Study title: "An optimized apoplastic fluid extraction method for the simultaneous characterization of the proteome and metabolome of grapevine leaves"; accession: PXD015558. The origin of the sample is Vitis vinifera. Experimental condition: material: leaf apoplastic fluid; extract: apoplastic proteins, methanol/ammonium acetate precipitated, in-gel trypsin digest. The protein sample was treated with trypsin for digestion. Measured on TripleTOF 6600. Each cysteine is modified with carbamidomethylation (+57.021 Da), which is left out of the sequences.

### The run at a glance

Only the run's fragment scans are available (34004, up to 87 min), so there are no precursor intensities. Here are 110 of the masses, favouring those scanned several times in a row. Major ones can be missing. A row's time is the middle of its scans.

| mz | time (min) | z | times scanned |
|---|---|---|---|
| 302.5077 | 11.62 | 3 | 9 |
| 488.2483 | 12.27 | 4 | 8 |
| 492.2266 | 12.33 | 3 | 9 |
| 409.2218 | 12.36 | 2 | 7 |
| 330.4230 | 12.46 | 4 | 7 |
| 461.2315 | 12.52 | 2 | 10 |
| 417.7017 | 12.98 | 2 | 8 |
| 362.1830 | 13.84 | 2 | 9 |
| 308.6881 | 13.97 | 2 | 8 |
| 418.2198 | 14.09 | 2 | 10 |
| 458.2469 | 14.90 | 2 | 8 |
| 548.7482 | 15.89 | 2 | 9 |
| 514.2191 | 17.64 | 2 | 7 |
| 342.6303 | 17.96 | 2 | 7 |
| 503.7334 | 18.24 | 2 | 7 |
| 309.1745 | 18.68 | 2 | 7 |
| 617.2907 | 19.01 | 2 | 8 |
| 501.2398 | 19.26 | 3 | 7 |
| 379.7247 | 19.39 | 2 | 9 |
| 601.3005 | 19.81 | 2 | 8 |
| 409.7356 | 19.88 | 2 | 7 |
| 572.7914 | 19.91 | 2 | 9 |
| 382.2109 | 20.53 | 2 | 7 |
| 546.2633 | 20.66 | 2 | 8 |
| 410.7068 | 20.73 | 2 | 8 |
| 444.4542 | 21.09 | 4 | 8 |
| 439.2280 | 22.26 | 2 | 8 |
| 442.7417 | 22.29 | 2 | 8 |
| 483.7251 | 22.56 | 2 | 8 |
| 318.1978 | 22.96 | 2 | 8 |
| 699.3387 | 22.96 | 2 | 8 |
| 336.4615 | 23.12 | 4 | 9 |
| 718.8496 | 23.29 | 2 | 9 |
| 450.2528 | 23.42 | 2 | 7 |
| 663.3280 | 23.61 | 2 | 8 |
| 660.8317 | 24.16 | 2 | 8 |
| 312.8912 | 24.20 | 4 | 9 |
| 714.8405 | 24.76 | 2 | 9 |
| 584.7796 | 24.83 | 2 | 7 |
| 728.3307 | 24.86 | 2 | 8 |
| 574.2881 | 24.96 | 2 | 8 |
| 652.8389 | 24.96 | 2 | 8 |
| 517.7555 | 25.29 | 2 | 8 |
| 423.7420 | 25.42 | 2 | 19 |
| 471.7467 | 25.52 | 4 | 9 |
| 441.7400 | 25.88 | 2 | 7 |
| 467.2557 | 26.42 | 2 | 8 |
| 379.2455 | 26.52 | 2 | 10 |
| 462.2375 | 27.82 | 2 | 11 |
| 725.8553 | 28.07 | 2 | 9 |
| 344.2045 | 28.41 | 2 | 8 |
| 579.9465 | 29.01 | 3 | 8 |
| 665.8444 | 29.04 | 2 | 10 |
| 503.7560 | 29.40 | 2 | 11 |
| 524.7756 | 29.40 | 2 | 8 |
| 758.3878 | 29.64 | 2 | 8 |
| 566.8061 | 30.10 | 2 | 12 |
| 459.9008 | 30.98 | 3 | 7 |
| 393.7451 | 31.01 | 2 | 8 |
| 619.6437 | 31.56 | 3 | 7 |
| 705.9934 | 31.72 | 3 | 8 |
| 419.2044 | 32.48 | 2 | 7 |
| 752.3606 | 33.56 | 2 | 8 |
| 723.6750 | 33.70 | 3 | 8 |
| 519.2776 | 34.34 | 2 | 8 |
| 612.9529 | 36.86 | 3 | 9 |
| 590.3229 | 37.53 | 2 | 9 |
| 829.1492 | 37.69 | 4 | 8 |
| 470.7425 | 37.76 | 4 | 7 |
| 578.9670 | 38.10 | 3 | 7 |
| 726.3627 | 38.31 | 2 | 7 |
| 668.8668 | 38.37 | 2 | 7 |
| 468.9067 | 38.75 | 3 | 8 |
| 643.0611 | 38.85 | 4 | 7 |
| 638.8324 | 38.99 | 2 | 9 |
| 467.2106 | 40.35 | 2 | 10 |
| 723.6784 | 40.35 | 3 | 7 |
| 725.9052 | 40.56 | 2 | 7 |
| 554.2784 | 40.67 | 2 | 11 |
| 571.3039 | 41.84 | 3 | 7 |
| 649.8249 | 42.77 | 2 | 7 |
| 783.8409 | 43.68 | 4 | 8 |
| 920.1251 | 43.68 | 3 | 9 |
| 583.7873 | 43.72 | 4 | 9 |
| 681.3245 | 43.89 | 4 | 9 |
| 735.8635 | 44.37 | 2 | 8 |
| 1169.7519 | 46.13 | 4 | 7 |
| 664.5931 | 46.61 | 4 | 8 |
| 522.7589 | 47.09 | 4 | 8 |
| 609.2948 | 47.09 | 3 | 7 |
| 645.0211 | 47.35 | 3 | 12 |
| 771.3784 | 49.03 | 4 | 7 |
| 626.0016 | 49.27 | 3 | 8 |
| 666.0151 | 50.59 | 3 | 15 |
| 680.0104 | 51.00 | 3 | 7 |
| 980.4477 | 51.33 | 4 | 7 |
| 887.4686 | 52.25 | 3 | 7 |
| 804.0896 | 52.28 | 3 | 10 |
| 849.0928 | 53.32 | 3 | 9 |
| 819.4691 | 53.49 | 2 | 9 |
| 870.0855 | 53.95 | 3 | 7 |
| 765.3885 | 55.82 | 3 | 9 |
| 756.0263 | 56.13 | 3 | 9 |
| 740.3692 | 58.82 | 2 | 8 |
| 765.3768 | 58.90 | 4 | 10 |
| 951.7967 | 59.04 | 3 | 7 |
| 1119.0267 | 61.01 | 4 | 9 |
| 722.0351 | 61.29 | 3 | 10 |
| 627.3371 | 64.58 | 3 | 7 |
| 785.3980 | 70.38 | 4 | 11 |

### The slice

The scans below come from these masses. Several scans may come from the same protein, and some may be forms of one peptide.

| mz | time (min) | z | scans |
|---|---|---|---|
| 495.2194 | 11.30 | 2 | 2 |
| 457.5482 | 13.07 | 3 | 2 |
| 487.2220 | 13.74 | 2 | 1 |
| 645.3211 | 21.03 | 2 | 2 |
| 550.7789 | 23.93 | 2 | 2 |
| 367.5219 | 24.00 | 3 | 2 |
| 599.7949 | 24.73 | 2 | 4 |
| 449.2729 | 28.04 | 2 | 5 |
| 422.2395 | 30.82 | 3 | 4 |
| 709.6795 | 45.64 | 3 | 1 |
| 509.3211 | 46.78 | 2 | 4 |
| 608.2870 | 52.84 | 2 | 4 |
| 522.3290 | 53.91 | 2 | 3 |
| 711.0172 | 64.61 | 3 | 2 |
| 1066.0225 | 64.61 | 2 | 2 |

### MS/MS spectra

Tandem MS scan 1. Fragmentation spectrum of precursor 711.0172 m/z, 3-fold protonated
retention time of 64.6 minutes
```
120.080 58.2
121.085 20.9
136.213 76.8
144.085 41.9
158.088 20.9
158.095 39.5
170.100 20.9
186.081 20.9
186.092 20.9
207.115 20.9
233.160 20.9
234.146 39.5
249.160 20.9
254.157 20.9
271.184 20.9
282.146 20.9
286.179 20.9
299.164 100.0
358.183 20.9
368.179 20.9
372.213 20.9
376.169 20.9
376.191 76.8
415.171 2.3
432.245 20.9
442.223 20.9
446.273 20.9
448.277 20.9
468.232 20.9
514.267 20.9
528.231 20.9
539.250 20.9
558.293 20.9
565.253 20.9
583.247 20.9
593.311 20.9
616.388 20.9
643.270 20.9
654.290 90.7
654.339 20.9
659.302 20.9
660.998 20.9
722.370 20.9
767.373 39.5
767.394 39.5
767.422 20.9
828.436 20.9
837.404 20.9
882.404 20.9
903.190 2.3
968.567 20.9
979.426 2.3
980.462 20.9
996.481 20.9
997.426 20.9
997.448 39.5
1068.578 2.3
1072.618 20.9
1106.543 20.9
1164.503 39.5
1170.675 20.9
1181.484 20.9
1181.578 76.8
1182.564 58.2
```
Marked peaks: y2 +SK at 234.146 | y4 +SF at 468.232 | y5 +D at 583.247 | y6 +A at 654.290 | y7 +L at 767.394 | y8 +D at 882.404 | y9 +N at 996.481 | y11 +GQ at 1181.578 | b2 +NA at 186.092 | b3 +L at 299.164 | b6 +YLF at 722.370 | b7 +D at 837.404 | y5-H2O at 565.253 | y9-NH3 at 979.426 | y10-H2O at 1106.543 | y11-NH3 at 1164.503 | b3-NH3 at 282.146 | b5-NH3 at 558.293 | a2 at 158.095 | a3 at 271.184 | GQ-CO internal at 158.088 | GQ internal at 186.081 | DLAD internal at 415.171 | YLFD internal at 539.250 | imm F at 120.080 | y11 iso1 at 1182.564
Interpretation: NALYLFDIGQNDLADSFSK (almost certain, 99%)
From: GDSL esterase/lipase (VvCHDp000772_2, A0A438IMD5)

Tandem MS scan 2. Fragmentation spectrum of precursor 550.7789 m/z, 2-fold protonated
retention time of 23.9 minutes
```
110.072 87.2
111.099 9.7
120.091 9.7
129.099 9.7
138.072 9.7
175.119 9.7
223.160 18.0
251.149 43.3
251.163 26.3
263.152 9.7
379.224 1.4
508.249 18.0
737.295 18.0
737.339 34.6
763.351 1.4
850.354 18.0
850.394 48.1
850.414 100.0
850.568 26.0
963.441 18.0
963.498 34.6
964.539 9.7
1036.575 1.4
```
Marked peaks: y1 +R at 175.119 | y3 +GF at 379.224 | y4 +E at 508.249 | y6 +ND at 737.339 | y7 +I at 850.414 | y8 +L at 963.498 | b2 +HL at 251.149 | a2 at 223.160 | imm H at 110.072
Interpretation: HLINDEGFR (almost certain, 99%)
From: GDSL esterase/lipase (VvCHDp000772_2, A0A438IMD5)

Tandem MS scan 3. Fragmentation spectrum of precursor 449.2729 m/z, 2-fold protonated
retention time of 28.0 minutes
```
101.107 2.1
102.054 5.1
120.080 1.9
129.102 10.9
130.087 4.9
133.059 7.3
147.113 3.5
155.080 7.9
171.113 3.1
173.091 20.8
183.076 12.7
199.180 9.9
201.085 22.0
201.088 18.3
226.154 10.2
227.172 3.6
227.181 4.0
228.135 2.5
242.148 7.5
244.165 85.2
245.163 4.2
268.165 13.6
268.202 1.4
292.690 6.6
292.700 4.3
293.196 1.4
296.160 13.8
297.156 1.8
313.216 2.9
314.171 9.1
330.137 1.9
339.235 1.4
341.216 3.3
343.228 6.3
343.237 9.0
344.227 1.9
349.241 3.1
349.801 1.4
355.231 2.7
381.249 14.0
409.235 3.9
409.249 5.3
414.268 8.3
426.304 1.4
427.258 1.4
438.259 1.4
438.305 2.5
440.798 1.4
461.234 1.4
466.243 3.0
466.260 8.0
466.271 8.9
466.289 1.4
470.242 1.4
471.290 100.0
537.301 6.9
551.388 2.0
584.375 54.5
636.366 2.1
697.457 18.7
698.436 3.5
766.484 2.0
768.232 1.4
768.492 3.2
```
Marked peaks: y1 +K at 147.113 | y2 +P at 244.165 | y3 +V at 343.237 | y4 +A at 414.268 | y5 +G at 471.290 | y6 +I at 584.375 | y6^2+ at 292.690 | y7 +I at 697.457 | y7^2+ at 349.241 | y8 +A at 768.492 | b2 +EA at 201.088 | b3 +I at 314.171 | b4 +I at 427.258 | y1-H2O at 129.102 | y1-NH3 at 130.087 | y2-H2O at 226.154 | b2-H2O at 183.076 | b3-H2O at 296.160 | b4-H2O at 409.249 | b5-H2O at 466.271 | b6-H2O at 537.301 | b7-H2O at 636.366 | a1 at 102.054 | a2 at 173.091 | IG internal at 171.113 | II-CO internal at 199.180 | II internal at 227.172 | GAV internal at 228.135 | IGA internal at 242.148 | AVP internal at 268.165 | IGAV internal at 341.216 | AIIG internal at 355.231 | imm K at 101.107 | y6^2+ iso1 at 293.196
Interpretation: EAIIGAVPK (almost certain, 99%)
From: Thioredoxin M4, chloroplastic (VvCHDp000944_1, A0A438GIC6)

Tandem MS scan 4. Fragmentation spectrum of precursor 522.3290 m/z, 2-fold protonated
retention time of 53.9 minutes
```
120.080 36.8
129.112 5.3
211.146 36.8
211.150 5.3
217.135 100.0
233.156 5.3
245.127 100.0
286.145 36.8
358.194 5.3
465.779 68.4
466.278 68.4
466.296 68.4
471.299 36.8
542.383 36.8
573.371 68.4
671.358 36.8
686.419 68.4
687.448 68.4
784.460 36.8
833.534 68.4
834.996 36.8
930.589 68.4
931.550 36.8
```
Marked peaks: y5 at 573.371 | y6 +I at 686.419 | y7 +F at 833.534 | y8 +P at 930.589 | y8^2+ at 465.779 | b2 +IP at 211.146 | b4 +FI at 471.299 | b7 +LAE at 784.460 | PF-CO internal at 217.135 | PF internal at 245.127 | imm F at 120.080 | y8^2+ iso1 at 466.278
Interpretation: IPFILAEIK (highly likely, 85%); something unlisted (less likely, 15%)
From: GDSL esterase/lipase (VvCHDp000772_2, A0A438IMD5)

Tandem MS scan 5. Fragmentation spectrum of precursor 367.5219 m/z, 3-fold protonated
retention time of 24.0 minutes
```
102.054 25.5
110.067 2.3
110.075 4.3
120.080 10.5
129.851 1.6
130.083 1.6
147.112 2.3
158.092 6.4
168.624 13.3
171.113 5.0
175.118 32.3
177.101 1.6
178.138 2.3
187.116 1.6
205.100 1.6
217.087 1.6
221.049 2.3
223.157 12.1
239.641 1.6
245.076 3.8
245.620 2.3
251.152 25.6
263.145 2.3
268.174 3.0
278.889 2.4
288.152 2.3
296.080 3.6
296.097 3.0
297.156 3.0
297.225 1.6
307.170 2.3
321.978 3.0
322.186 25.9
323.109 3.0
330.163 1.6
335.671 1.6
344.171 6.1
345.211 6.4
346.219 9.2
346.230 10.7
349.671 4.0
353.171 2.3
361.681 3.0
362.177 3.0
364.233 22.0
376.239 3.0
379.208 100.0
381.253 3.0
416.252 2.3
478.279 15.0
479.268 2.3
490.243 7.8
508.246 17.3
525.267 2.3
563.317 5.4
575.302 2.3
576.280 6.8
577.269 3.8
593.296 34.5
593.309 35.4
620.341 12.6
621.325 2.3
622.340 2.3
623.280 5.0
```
The same neutral mass as scan 2, at another charge and at about the same time. Shared peaks include that scan's b2, y1 and y4.
Marked peaks: y1 +R at 175.118 | y2 +F at 322.186 | y3 +G at 379.208 | y4 +E at 508.246 | y5 +D at 623.280 | b2 +HL at 251.152 | b3 +I at 364.233 | b4 +N at 478.279 | b4^2+ at 239.641 | b5 +D at 593.309 | b5^2+ at 297.156 | b6^2+ +E at 361.681 | y1-NH3 at 158.092 | y3-NH3 at 362.177 | y4-H2O at 490.243 | y4-H2O^2+ at 245.620 | b3-H2O at 346.219 | b5-H2O at 575.302 | b5-NH3 at 576.280 | b5-H2O^2+ at 288.152 | b6-NH3^2+ at 353.171 | a1 at 110.075 | a2 at 223.157 | GF-CO internal at 177.101 | GF internal at 205.100 | DE internal at 245.076 | imm E at 102.054 | imm F at 120.080
Interpretation: HLINDEGFR (almost certain, 99%)
From: GDSL esterase/lipase (VvCHDp000772_2, A0A438IMD5)

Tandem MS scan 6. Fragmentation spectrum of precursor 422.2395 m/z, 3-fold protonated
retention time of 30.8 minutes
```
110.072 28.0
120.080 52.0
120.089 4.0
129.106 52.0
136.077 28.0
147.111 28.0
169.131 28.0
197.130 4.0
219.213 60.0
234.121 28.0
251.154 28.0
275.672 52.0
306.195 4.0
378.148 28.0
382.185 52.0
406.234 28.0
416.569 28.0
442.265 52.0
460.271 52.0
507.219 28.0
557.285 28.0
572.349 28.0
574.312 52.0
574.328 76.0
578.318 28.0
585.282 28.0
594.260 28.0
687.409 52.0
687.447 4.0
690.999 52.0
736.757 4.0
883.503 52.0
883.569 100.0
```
Marked peaks: y1 +K at 147.111 | y4 +ELA at 460.271 | y5 +N at 574.312 | y6 +I at 687.409 | y8 +PV at 883.503 | y8^2+ at 442.265 | b3 +MIH at 382.185 | b5 +PV at 578.318 | y5-NH3 at 557.285 | prec-NH3^3+ at 416.569 | imm H at 110.072
Interpretation: MIHPVINELAK (almost certain, 99%)
From: Thioredoxin M4, chloroplastic (VvCHDp000944_1, A0A438GIC6)

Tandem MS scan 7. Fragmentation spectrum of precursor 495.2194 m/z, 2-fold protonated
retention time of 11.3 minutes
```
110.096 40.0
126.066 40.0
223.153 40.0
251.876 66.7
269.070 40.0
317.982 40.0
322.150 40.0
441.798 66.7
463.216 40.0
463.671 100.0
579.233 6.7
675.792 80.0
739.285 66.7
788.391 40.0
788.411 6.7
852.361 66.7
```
Marked peaks: y2 +M[Oxidation]R at 322.150 | y4 +QE at 579.233 | y5 +C at 739.285 | y6 +L at 852.361 | a2 at 223.153 | prec-CH4SO^2+ at 463.216
Interpretation: HLCQEM[Oxidation]R (almost certain, 99%)
From: GDSL esterase/lipase (VvCHDp000772_2, A0A438IMD5)

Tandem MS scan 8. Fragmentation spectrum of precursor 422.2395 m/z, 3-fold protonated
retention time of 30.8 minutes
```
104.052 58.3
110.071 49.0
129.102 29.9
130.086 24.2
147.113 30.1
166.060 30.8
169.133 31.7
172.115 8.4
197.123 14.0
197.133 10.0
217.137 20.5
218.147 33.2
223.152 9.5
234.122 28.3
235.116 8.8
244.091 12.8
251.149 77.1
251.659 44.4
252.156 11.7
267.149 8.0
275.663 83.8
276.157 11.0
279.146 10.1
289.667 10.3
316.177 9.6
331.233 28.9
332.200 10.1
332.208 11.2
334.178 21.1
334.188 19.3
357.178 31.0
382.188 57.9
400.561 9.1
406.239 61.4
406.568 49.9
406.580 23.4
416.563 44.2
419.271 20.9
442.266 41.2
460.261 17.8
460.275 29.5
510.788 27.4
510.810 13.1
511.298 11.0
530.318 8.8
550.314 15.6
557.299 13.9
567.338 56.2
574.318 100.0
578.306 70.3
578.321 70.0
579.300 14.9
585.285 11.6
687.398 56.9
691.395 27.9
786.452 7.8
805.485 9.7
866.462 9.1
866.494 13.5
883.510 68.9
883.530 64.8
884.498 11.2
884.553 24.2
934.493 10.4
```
The same precursor as scan 6 and at about the same time. The peaks in common include that scan's b3, b5, y1, y4, y5, y6 and y8^2+.
Marked peaks: y1 +K at 147.113 | y2 +A at 218.147 | y3 +L at 331.233 | y4 +E at 460.275 | y5 +N at 574.318 | y6 +I at 687.398 | y7 +V at 786.452 | y8 +P at 883.530 | y8^2+ at 442.266 | y9^2+ +H at 510.788 | y10^2+ +I at 567.338 | b3 +MIH at 382.188 | b5 +PV at 578.306 | b5^2+ at 289.667 | b6 +I at 691.395 | b8 +NE at 934.493 | y1-H2O at 129.102 | y1-NH3 at 130.086 | y5-NH3 at 557.299 | y5-NH3^2+ at 279.146 | y8-NH3 at 866.494 | a2 at 217.137 | a5 at 550.314 | prec-NH3^3+ at 416.563 | IH-CO internal at 223.152 | HP internal at 235.116 | NE internal at 244.091 | IH internal at 251.149 | HPV internal at 334.188 | INE internal at 357.178 | imm M at 104.052 | imm H at 110.071 | IH internal iso1 at 252.156 | y9^2+ iso1 at 511.298 | b5 iso1 at 579.300
Interpretation: MIHPVINELAK (almost certain, 99%)
From: Thioredoxin M4, chloroplastic (VvCHDp000944_1, A0A438GIC6)

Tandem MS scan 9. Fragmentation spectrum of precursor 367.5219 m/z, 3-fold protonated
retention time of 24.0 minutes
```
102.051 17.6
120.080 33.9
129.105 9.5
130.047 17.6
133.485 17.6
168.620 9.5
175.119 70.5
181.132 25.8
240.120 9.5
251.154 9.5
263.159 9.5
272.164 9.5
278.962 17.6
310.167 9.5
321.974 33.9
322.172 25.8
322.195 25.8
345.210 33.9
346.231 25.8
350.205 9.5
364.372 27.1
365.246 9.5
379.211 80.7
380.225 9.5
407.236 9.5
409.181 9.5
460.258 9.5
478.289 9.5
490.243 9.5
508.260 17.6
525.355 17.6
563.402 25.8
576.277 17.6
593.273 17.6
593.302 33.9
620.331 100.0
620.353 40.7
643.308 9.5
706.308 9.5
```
Same precursor as scan 5 and at about the same time. Shared peaks include that scan's b2, b4, b5, y1 and y3.
Marked peaks: y1 +R at 175.119 | y2 +F at 322.195 | y3 +G at 379.211 | y4 +E at 508.260 | b2 +HL at 251.154 | b4 +IN at 478.289 | b5 +D at 593.302 | y4-H2O at 490.243 | b3-H2O at 346.231 | b4-H2O at 460.258 | b5-NH3 at 576.277 | imm F at 120.080
Interpretation: HLINDEGFR (almost certain, 99%)
From: GDSL esterase/lipase (VvCHDp000772_2, A0A438IMD5)

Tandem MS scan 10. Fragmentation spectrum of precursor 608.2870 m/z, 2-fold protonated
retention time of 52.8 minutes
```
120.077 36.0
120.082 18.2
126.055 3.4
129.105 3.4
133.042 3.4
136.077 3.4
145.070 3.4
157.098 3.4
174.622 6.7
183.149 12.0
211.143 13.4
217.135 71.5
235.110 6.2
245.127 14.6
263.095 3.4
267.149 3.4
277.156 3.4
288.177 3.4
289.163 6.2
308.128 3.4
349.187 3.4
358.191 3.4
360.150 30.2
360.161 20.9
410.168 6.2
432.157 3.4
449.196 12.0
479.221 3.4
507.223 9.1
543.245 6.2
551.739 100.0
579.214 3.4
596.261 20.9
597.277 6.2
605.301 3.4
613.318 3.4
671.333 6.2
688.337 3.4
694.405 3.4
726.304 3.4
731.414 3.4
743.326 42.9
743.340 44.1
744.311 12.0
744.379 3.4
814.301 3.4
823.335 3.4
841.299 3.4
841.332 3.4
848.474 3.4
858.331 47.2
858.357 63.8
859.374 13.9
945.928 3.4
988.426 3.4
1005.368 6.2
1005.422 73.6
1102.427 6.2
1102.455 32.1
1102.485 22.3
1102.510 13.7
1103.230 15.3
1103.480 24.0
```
Marked peaks: y2 +NR at 289.163 | y3 +C at 449.196 | y4 +F at 596.261 | y5 +F at 743.326 | y6 +D at 858.357 | y7 +F at 1005.422 | y8 +P at 1102.485 | y8^2+ at 551.739 | b2 +IP at 211.143 | y3-NH3 at 432.157 | y5-NH3 at 726.304 | y6-NH3 at 841.332 | y7-NH3 at 988.426 | y8-NH3^2+ at 543.245 | a2 at 183.149 | PF-CO internal at 217.135 | PF internal at 245.127 | PFD internal at 360.150 | FDF internal at 410.168 | PFDF internal at 507.223 | imm F at 120.082 | imm C(cam) at 133.042 | y6 iso1 at 859.374 | y8 iso1 at 1103.480
Interpretation: IPFDFFCNR (almost certain, 99%)
From: GDSL esterase/lipase (VvCHDp000772_2, A0A438IMD5)

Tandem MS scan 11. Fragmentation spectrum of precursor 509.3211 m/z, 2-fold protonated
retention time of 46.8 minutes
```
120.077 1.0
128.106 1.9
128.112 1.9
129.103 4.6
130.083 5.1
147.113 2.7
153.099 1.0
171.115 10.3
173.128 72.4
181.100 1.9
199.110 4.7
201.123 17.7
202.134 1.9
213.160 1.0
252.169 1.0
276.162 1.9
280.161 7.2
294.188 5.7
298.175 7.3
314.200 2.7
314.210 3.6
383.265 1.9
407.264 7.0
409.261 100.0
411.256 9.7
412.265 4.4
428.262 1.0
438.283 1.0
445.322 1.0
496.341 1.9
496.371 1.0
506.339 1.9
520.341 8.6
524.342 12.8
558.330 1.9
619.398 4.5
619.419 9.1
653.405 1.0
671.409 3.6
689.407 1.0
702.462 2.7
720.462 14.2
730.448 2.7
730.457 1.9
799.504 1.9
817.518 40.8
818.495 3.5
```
Marked peaks: y1 +K at 147.113 | y3 +IF at 407.264 | y4 +I at 520.341 | y5 +V at 619.419 | y6 +T at 720.462 | y7 +P at 817.518 | y7^2+ at 409.261 | b2 +SI at 201.123 | b3 +P at 298.175 | y1-H2O at 129.103 | y1-NH3 at 130.083 | y6-H2O at 702.462 | y7-H2O at 799.504 | b3-H2O at 280.161 | a2 at 173.128 | PT-CO internal at 171.115 | PT-H2O internal at 181.100 | PT internal at 199.110 | VI internal at 213.160 | TVI internal at 314.210 | IPTV internal at 411.256 | PTVII internal at 524.342 | PTVIIF internal at 671.409 | IPTV internal iso1 at 412.265
Interpretation: SIPTVIIFK (almost certain, 98%)
From: Thioredoxin M4, chloroplastic (VvCHDp000944_1, A0A438GIC6)

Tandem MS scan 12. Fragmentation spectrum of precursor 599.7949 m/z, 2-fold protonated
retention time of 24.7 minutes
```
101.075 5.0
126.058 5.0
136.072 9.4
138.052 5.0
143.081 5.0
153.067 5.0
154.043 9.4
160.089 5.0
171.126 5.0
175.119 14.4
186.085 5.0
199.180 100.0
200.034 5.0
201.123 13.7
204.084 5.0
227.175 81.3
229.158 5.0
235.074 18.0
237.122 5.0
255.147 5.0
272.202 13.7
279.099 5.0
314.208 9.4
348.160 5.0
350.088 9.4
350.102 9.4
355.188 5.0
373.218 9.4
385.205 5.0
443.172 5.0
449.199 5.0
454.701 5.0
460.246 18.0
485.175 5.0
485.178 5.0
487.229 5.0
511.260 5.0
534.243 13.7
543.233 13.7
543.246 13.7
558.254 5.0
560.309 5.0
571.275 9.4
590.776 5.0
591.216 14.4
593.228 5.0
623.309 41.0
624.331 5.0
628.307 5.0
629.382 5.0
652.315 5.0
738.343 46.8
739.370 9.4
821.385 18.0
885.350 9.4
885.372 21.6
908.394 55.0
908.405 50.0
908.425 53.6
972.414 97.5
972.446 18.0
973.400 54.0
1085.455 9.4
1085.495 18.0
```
Marked peaks: y1 +R at 175.119 | y3 +TP at 373.218 | y4 +S at 460.246 | y5 +Y at 623.309 | y6 +D at 738.343 | y7 +M[Oxidation] at 885.372 | y8 +S at 972.414 | y9 +L at 1085.495 | y9^2+ at 543.246 | b2 +IL at 227.175 | b3 +S at 314.208 | y2-NH3 at 255.147 | y7-CH4SO at 821.385 | y8-CH4SO at 908.405 | y9-H2O^2+ at 534.243 | b5-H2O at 558.254 | a2 at 199.180 | prec-H2O^2+ at 590.776 | LS internal at 201.123 | SM[Oxidation] internal at 235.074 | DY internal at 279.099 | LSM[Oxidation] internal at 348.160 | SM[Oxidation]D internal at 350.102 | YSTP internal at 449.199
Interpretation: ILSM[Oxidation]DYSTPR (almost certain, 99%)
From: GDSL esterase/lipase (VvCHDp000772_2, A0A438IMD5)

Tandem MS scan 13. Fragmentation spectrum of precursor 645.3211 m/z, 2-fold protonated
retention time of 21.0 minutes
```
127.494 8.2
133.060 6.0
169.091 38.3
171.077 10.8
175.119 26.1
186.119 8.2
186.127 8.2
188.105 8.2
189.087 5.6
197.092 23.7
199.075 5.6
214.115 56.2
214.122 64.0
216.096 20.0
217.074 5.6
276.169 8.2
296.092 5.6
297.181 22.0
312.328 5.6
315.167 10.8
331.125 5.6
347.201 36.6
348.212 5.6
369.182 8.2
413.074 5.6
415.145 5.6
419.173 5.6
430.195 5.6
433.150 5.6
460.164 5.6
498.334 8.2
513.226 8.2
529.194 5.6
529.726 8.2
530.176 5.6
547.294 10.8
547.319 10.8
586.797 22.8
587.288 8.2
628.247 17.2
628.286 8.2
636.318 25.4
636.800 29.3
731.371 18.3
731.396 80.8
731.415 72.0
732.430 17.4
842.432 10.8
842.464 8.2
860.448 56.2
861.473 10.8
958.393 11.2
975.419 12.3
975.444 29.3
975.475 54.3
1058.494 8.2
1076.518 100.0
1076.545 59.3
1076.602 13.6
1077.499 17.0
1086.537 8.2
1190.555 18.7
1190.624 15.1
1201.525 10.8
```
Marked peaks: y1 +R at 175.119 | y2 +T at 276.169 | y3 +A at 347.201 | y5 +SI at 547.319 | y7 +SP at 731.396 | y8 +E at 860.448 | y9 +D at 975.475 | y10 +T at 1076.518 | y11 +N at 1190.555 | b2 +VN at 214.115 | b3 +T at 315.167 | b4 +D at 430.195 | y8-H2O at 842.432 | y10-H2O at 1058.494 | b2-NH3 at 197.092 | b6-H2O at 628.247 | a2 at 186.127 | prec-H2O^2+ at 636.318 | prec-NH3^2+ at 636.800 | NT-CO internal at 188.105 | NT internal at 216.096 | NTD internal at 331.125 | TDES internal at 433.150 | NTDE internal at 460.164
Interpretation: VNTDESPSIATR (almost certain, 99%)
From: Thioredoxin M4, chloroplastic (VvCHDp000944_1, A0A438GIC6)

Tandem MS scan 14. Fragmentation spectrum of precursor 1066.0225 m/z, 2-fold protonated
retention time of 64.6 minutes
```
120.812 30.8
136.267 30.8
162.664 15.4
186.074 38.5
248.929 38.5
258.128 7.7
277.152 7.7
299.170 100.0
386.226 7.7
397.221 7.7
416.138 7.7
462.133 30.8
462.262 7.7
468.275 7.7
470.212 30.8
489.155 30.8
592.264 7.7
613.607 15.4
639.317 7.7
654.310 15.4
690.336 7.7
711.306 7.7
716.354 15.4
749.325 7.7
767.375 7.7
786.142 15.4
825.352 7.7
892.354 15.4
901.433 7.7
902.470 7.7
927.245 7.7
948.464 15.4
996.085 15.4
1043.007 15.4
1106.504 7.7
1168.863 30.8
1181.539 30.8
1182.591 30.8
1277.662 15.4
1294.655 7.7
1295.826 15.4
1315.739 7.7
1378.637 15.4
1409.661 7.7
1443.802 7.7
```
Marked peaks: y6 at 654.310 | y7 +L at 767.375 | y11 at 1181.539 | y12 +I at 1294.655 | y13 +D at 1409.661 | b3 +NAL at 299.170 | y10-H2O at 1106.504 | y12-NH3^2+ at 639.317
Interpretation: NALYLFDIGQNDLADSFSK (highly likely, 90%)
From: GDSL esterase/lipase (VvCHDp000772_2, A0A438IMD5)

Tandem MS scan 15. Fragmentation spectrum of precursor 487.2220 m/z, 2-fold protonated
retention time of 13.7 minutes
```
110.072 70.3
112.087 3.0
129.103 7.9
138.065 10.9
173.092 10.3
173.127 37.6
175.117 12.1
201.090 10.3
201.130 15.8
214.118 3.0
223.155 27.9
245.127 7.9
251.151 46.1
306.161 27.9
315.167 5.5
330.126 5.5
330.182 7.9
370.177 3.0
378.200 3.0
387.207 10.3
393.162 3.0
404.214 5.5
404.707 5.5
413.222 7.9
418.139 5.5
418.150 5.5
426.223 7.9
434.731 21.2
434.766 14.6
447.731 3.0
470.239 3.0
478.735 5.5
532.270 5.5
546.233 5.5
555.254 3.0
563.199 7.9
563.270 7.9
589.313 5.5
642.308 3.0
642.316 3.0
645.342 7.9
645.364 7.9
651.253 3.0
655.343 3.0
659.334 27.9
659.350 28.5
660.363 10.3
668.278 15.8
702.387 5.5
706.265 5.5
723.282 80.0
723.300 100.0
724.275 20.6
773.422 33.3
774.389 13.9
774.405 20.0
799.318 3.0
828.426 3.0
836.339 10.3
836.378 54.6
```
Relative to scan 7, this peptide measures about 15.99 Da lighter. Moved by the same mass: that scan's y2 to 306.161, y5 to 723.300, y6 to 836.378.
Marked peaks: y1 +R at 175.117 | y2 +M at 306.161 | y4 +QE at 563.270 | y5 +C at 723.300 | y6 +L at 836.378 | b2 +HL at 251.151 | b5 +CQE at 668.278 | b6 +M at 799.318 | y4-NH3 at 546.233 | y5-NH3 at 706.265 | b3-H2O at 393.162 | b5-NH3 at 651.253 | a2 at 223.155 | CQE internal at 418.139 | imm H at 110.072 | imm R-NH3 at 112.087
Interpretation: HLCQEMR (almost certain, 99%)
From: GDSL esterase/lipase (VvCHDp000772_2, A0A438IMD5)

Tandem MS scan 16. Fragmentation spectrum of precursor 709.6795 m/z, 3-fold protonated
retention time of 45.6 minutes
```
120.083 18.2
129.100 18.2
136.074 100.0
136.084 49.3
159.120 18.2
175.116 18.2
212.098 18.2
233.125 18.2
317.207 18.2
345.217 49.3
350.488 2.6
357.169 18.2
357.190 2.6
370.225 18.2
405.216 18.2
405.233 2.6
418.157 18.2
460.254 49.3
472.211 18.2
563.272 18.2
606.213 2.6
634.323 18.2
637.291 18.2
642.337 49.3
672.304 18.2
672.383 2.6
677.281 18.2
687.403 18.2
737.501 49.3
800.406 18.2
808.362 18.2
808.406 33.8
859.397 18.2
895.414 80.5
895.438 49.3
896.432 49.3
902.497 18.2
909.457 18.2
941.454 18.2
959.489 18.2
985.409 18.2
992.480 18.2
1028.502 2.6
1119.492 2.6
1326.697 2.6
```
Marked peaks: y1 +R at 175.116 | y3 +VA at 345.217 | y4 +D at 460.254 | y7 +AYN at 808.406 | y8 +S at 895.438 | b6 at 642.337 | b8 +PY at 902.497 | b9 +G at 959.489 | b10 +C at 1119.492 | b17^2+ at 941.454 | imm Y at 136.074 | y8 iso1 at 896.432
Interpretation: KLGDLDPYGCLSAYNDVAR (almost certain, 99%)
From: GDSL esterase/lipase (VvCHDp000772_2, A0A438IMD5)

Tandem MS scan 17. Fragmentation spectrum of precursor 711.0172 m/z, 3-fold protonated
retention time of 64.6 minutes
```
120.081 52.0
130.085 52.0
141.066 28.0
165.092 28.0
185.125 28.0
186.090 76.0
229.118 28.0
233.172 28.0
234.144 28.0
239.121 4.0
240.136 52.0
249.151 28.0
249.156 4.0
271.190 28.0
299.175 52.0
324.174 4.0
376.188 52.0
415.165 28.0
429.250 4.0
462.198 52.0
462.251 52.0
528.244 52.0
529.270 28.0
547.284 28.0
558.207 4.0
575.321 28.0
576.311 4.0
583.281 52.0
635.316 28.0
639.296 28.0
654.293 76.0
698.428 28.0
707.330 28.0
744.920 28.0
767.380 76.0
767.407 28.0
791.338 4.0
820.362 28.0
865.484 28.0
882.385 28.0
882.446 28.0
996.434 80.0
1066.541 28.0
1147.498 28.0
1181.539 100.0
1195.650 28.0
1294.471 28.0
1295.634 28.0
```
Same precursor as scan 1 and at about the same time. Recurring here: scan 1's b2, y2, y6 and y7.
Marked peaks: y2 +SK at 234.144 | y5 +DSF at 583.281 | y6 +A at 654.293 | y7 +L at 767.380 | y8 +D at 882.446 | y9 +N at 996.434 | y11 +GQ at 1181.539 | b2 +NA at 186.090 | b3 +L at 299.175 | b4 +Y at 462.251 | b5 +L at 575.321 | y1-NH3 at 130.085 | y12-NH3^2+ at 639.296 | b7-NH3 at 820.362 | DI internal at 229.118 | LFD internal at 376.188 | GQND internal at 415.165 | imm F at 120.081
Interpretation: NALYLFDIGQNDLADSFSK (almost certain, 99%)
From: GDSL esterase/lipase (VvCHDp000772_2, A0A438IMD5)

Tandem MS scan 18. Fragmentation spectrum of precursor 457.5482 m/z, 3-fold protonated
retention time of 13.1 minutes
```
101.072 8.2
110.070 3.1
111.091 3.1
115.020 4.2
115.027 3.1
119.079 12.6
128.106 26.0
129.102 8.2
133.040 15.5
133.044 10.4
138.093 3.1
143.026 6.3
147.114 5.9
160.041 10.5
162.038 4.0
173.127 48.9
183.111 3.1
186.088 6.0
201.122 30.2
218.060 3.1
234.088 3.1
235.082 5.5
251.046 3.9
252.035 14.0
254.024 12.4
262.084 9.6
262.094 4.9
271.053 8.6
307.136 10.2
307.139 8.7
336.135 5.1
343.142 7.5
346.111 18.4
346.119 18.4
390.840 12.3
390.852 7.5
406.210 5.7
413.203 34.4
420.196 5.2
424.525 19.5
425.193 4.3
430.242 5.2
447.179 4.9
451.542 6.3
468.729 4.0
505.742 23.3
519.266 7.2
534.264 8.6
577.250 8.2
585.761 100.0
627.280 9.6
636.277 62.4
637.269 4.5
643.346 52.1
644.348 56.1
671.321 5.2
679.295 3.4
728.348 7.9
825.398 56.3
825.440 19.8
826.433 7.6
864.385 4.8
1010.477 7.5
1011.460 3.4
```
Marked peaks: y1 +K at 147.114 | y2 +C at 307.139 | y3 +V at 406.210 | y4 +Q at 534.264 | y5 +H at 671.321 | y6 +G at 728.348 | y7 +P at 825.398 | y7^2+ at 413.203 | y9 +GQ at 1010.477 | y9^2+ at 505.742 | y10^2+ +C at 585.761 | y10^3+ at 390.840 | y11^2+ +T at 636.277 | y11^3+ at 424.525 | b2 +VT at 201.122 | y1-H2O at 129.102 | y10-NH3^2+ at 577.250 | y11-H2O^2+ at 627.280 | b2-H2O at 183.111 | b3-H2O at 343.142 | a2 at 173.127 | prec-H2O^3+ at 451.542 | GQ internal at 186.088 | CG internal at 218.060 | TC-CO internal at 234.088 | TC internal at 262.084 | CGQ internal at 346.119 | QPGH internal at 420.196 | PGHQV internal at 519.266 | PGHQVC internal at 679.295 | imm Q at 101.072 | imm H at 110.070 | imm C(cam) at 133.044
Interpretation: VTCGQPGHQVCK (almost certain, 99%)
From: GDSL esterase/lipase (VvCHDp000772_2, A0A438IMD5)

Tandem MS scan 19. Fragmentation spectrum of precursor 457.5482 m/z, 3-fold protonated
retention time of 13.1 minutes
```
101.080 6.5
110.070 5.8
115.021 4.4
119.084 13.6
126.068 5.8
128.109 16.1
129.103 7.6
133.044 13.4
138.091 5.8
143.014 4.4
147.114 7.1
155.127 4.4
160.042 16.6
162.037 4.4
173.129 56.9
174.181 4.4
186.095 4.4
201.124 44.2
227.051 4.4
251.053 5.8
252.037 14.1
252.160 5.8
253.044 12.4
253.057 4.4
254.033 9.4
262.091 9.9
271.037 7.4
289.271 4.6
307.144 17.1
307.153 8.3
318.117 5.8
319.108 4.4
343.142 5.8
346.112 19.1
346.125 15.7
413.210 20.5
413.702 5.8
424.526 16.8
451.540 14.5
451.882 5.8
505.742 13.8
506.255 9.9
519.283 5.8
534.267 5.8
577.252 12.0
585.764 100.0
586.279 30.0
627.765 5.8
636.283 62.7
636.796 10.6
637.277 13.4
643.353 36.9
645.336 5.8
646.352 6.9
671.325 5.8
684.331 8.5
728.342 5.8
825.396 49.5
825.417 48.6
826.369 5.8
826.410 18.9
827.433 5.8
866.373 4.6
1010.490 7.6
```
Same precursor as scan 18 and at about the same time. Recurring here: that scan's y6, y7, y7^2+, y9, y9^2+, y10^2+, y11^2+ and y11^3+.
Marked peaks: y1 +K at 147.114 | y2 +C at 307.144 | y4 +QV at 534.267 | y5 +H at 671.325 | y6 +G at 728.342 | y7 +P at 825.396 | y7^2+ at 413.210 | y9 +GQ at 1010.490 | y9^2+ at 505.742 | y10^2+ +C at 585.764 | y11^2+ +T at 636.283 | y11^3+ at 424.526 | b2 +VT at 201.124 | y1-H2O at 129.103 | y10-NH3^2+ at 577.252 | y11-NH3^2+ at 627.765 | b3-H2O at 343.142 | a2 at 173.129 | prec-H2O^3+ at 451.540 | prec-NH3^3+ at 451.882 | TCG internal at 319.108 | CGQ internal at 346.112 | imm H at 110.070 | imm C(cam) at 133.044 | y11^2+ iso1 at 636.796 | y7 iso1 at 826.410
Interpretation: VTCGQPGHQVCK (almost certain, 99%)
From: GDSL esterase/lipase (VvCHDp000772_2, A0A438IMD5)

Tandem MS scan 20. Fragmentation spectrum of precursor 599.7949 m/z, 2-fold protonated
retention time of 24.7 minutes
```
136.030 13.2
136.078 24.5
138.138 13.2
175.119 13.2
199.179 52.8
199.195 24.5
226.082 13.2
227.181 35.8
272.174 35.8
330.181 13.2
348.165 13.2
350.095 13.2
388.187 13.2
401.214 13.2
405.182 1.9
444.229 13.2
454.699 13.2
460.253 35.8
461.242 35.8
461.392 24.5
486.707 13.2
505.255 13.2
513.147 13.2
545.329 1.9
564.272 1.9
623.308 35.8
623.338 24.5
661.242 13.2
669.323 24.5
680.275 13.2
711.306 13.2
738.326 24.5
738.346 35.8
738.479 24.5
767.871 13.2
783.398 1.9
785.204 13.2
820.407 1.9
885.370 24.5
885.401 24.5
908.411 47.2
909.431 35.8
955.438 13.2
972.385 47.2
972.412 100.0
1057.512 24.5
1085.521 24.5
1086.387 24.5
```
The same precursor as scan 12 and at about the same time. The peaks in common include that scan's b2, y1, y4, y5, y6, y7 and y8.
Marked peaks: y1 +R at 175.119 | y2 +P at 272.174 | y4 +ST at 460.253 | y5 +Y at 623.308 | y6 +D at 738.346 | y7 +M[Oxidation] at 885.370 | y8 +S at 972.412 | y8^2+ at 486.707 | y9 +L at 1085.521 | b2 +IL at 227.181 | b4 +SM[Oxidation] at 461.242 | y8-CH4SO at 908.411 | b8-H2O at 909.431 | a2 at 199.179 | LSM[Oxidation] internal at 348.165 | imm Y at 136.078
Interpretation: ILSM[Oxidation]DYSTPR (almost certain, 99%)
From: GDSL esterase/lipase (VvCHDp000772_2, A0A438IMD5)

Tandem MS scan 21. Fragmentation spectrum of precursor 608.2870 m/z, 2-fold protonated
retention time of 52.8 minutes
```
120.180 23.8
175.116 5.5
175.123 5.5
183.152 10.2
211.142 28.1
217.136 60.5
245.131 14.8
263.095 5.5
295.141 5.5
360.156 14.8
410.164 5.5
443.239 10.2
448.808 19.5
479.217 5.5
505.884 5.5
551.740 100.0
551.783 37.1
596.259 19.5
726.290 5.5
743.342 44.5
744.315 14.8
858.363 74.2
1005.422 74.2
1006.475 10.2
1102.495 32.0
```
The same precursor as scan 10 and at about the same time. The peaks in common include scan 10's b2, y4, y5, y6, y7, y8 and y8^2+.
Marked peaks: y1 +R at 175.116 | y4 +FCN at 596.259 | y5 +F at 743.342 | y6 +D at 858.363 | y7 +F at 1005.422 | y8 +P at 1102.495 | y8^2+ at 551.740 | b2 +IP at 211.142 | y5-NH3 at 726.290 | a2 at 183.152 | PF-CO internal at 217.136 | PF internal at 245.131 | FF internal at 295.141 | PFD internal at 360.156 | FDF internal at 410.164
Interpretation: IPFDFFCNR (almost certain, 99%)
From: GDSL esterase/lipase (VvCHDp000772_2, A0A438IMD5)

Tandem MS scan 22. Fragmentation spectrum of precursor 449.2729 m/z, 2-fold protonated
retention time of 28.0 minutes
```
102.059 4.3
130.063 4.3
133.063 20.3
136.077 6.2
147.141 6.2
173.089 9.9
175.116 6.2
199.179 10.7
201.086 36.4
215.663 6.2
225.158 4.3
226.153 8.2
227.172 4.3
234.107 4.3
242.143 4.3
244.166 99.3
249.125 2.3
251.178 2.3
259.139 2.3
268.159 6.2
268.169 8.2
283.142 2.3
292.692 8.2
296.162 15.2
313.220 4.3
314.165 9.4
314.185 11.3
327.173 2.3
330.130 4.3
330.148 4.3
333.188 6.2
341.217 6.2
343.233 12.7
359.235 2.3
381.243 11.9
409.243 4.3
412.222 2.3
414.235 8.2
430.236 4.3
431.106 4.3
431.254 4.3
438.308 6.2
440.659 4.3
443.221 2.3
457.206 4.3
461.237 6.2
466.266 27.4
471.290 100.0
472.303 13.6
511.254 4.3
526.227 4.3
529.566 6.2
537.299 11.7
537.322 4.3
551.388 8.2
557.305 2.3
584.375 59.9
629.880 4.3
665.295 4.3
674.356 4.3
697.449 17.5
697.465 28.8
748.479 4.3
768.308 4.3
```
Same precursor as scan 3 and at about the same time. Recurring here: that scan's b2, b3, y2, y3, y5, y6, y6^2+ and y7.
Marked peaks: y2 +PK at 244.166 | y3 +V at 343.233 | y5 +GA at 471.290 | y6 +I at 584.375 | y6^2+ at 292.692 | y7 +I at 697.465 | b2 +EA at 201.086 | b3 +I at 314.165 | y2-H2O at 226.153 | b3-H2O at 296.162 | b4-H2O at 409.243 | b5-H2O at 466.266 | b6-H2O at 537.299 | a2 at 173.089 | II-CO internal at 199.179 | II internal at 227.172 | AVP internal at 268.169 | IGAV internal at 341.217
Interpretation: EAIIGAVPK (almost certain, 98%)
From: Thioredoxin M4, chloroplastic (VvCHDp000944_1, A0A438GIC6)

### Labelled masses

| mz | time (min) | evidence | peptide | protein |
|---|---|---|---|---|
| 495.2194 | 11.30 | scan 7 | HLCQEM[Oxidation]R | GDSL esterase/lipase (A0A438IMD5) |
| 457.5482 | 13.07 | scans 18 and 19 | VTCGQPGHQVCK | GDSL esterase/lipase (A0A438IMD5) |
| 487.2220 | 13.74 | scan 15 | HLCQEMR | GDSL esterase/lipase (A0A438IMD5) |
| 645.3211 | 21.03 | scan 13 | VNTDESPSIATR | Thioredoxin M4, chloroplastic (A0A438GIC6) |
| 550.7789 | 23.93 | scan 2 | HLINDEGFR | GDSL esterase/lipase (A0A438IMD5) |
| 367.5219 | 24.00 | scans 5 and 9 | HLINDEGFR | GDSL esterase/lipase (A0A438IMD5) |
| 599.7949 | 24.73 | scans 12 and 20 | ILSM[Oxidation]DYSTPR | GDSL esterase/lipase (A0A438IMD5) |
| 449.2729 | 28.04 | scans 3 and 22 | EAIIGAVPK | Thioredoxin M4, chloroplastic (A0A438GIC6) |
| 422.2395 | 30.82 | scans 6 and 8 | MIHPVINELAK | Thioredoxin M4, chloroplastic (A0A438GIC6) |
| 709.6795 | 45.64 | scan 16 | KLGDLDPYGCLSAYNDVAR | GDSL esterase/lipase (A0A438IMD5) |
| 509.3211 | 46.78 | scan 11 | SIPTVIIFK | Thioredoxin M4, chloroplastic (A0A438GIC6) |
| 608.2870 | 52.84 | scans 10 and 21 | IPFDFFCNR | GDSL esterase/lipase (A0A438IMD5) |
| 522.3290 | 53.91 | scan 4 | IPFILAEIK | GDSL esterase/lipase (A0A438IMD5) |
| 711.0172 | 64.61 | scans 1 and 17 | NALYLFDIGQNDLADSFSK | GDSL esterase/lipase (A0A438IMD5) |
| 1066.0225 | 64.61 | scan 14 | NALYLFDIGQNDLADSFSK | GDSL esterase/lipase (A0A438IMD5) |

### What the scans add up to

- Scans 1, 2, 4, 5, 7, 9, 10, 12, 14, 15, 16, 17, 18, 19, 20 and 21: 8 peptides of GDSL esterase/lipase (VvCHDp000772_2, A0A438IMD5). These scans cover residues 158-185, 196-204, 239-257, 265-271, 321-332 and 357-375 of its 375 residues.
- Scans 3, 6, 8, 11, 13 and 22: 4 peptides of Thioredoxin M4, chloroplastic (VvCHDp000944_1, A0A438GIC6). These scans cover residues 187-197, 208-219, 224-232 and 238-246 of its 257 residues.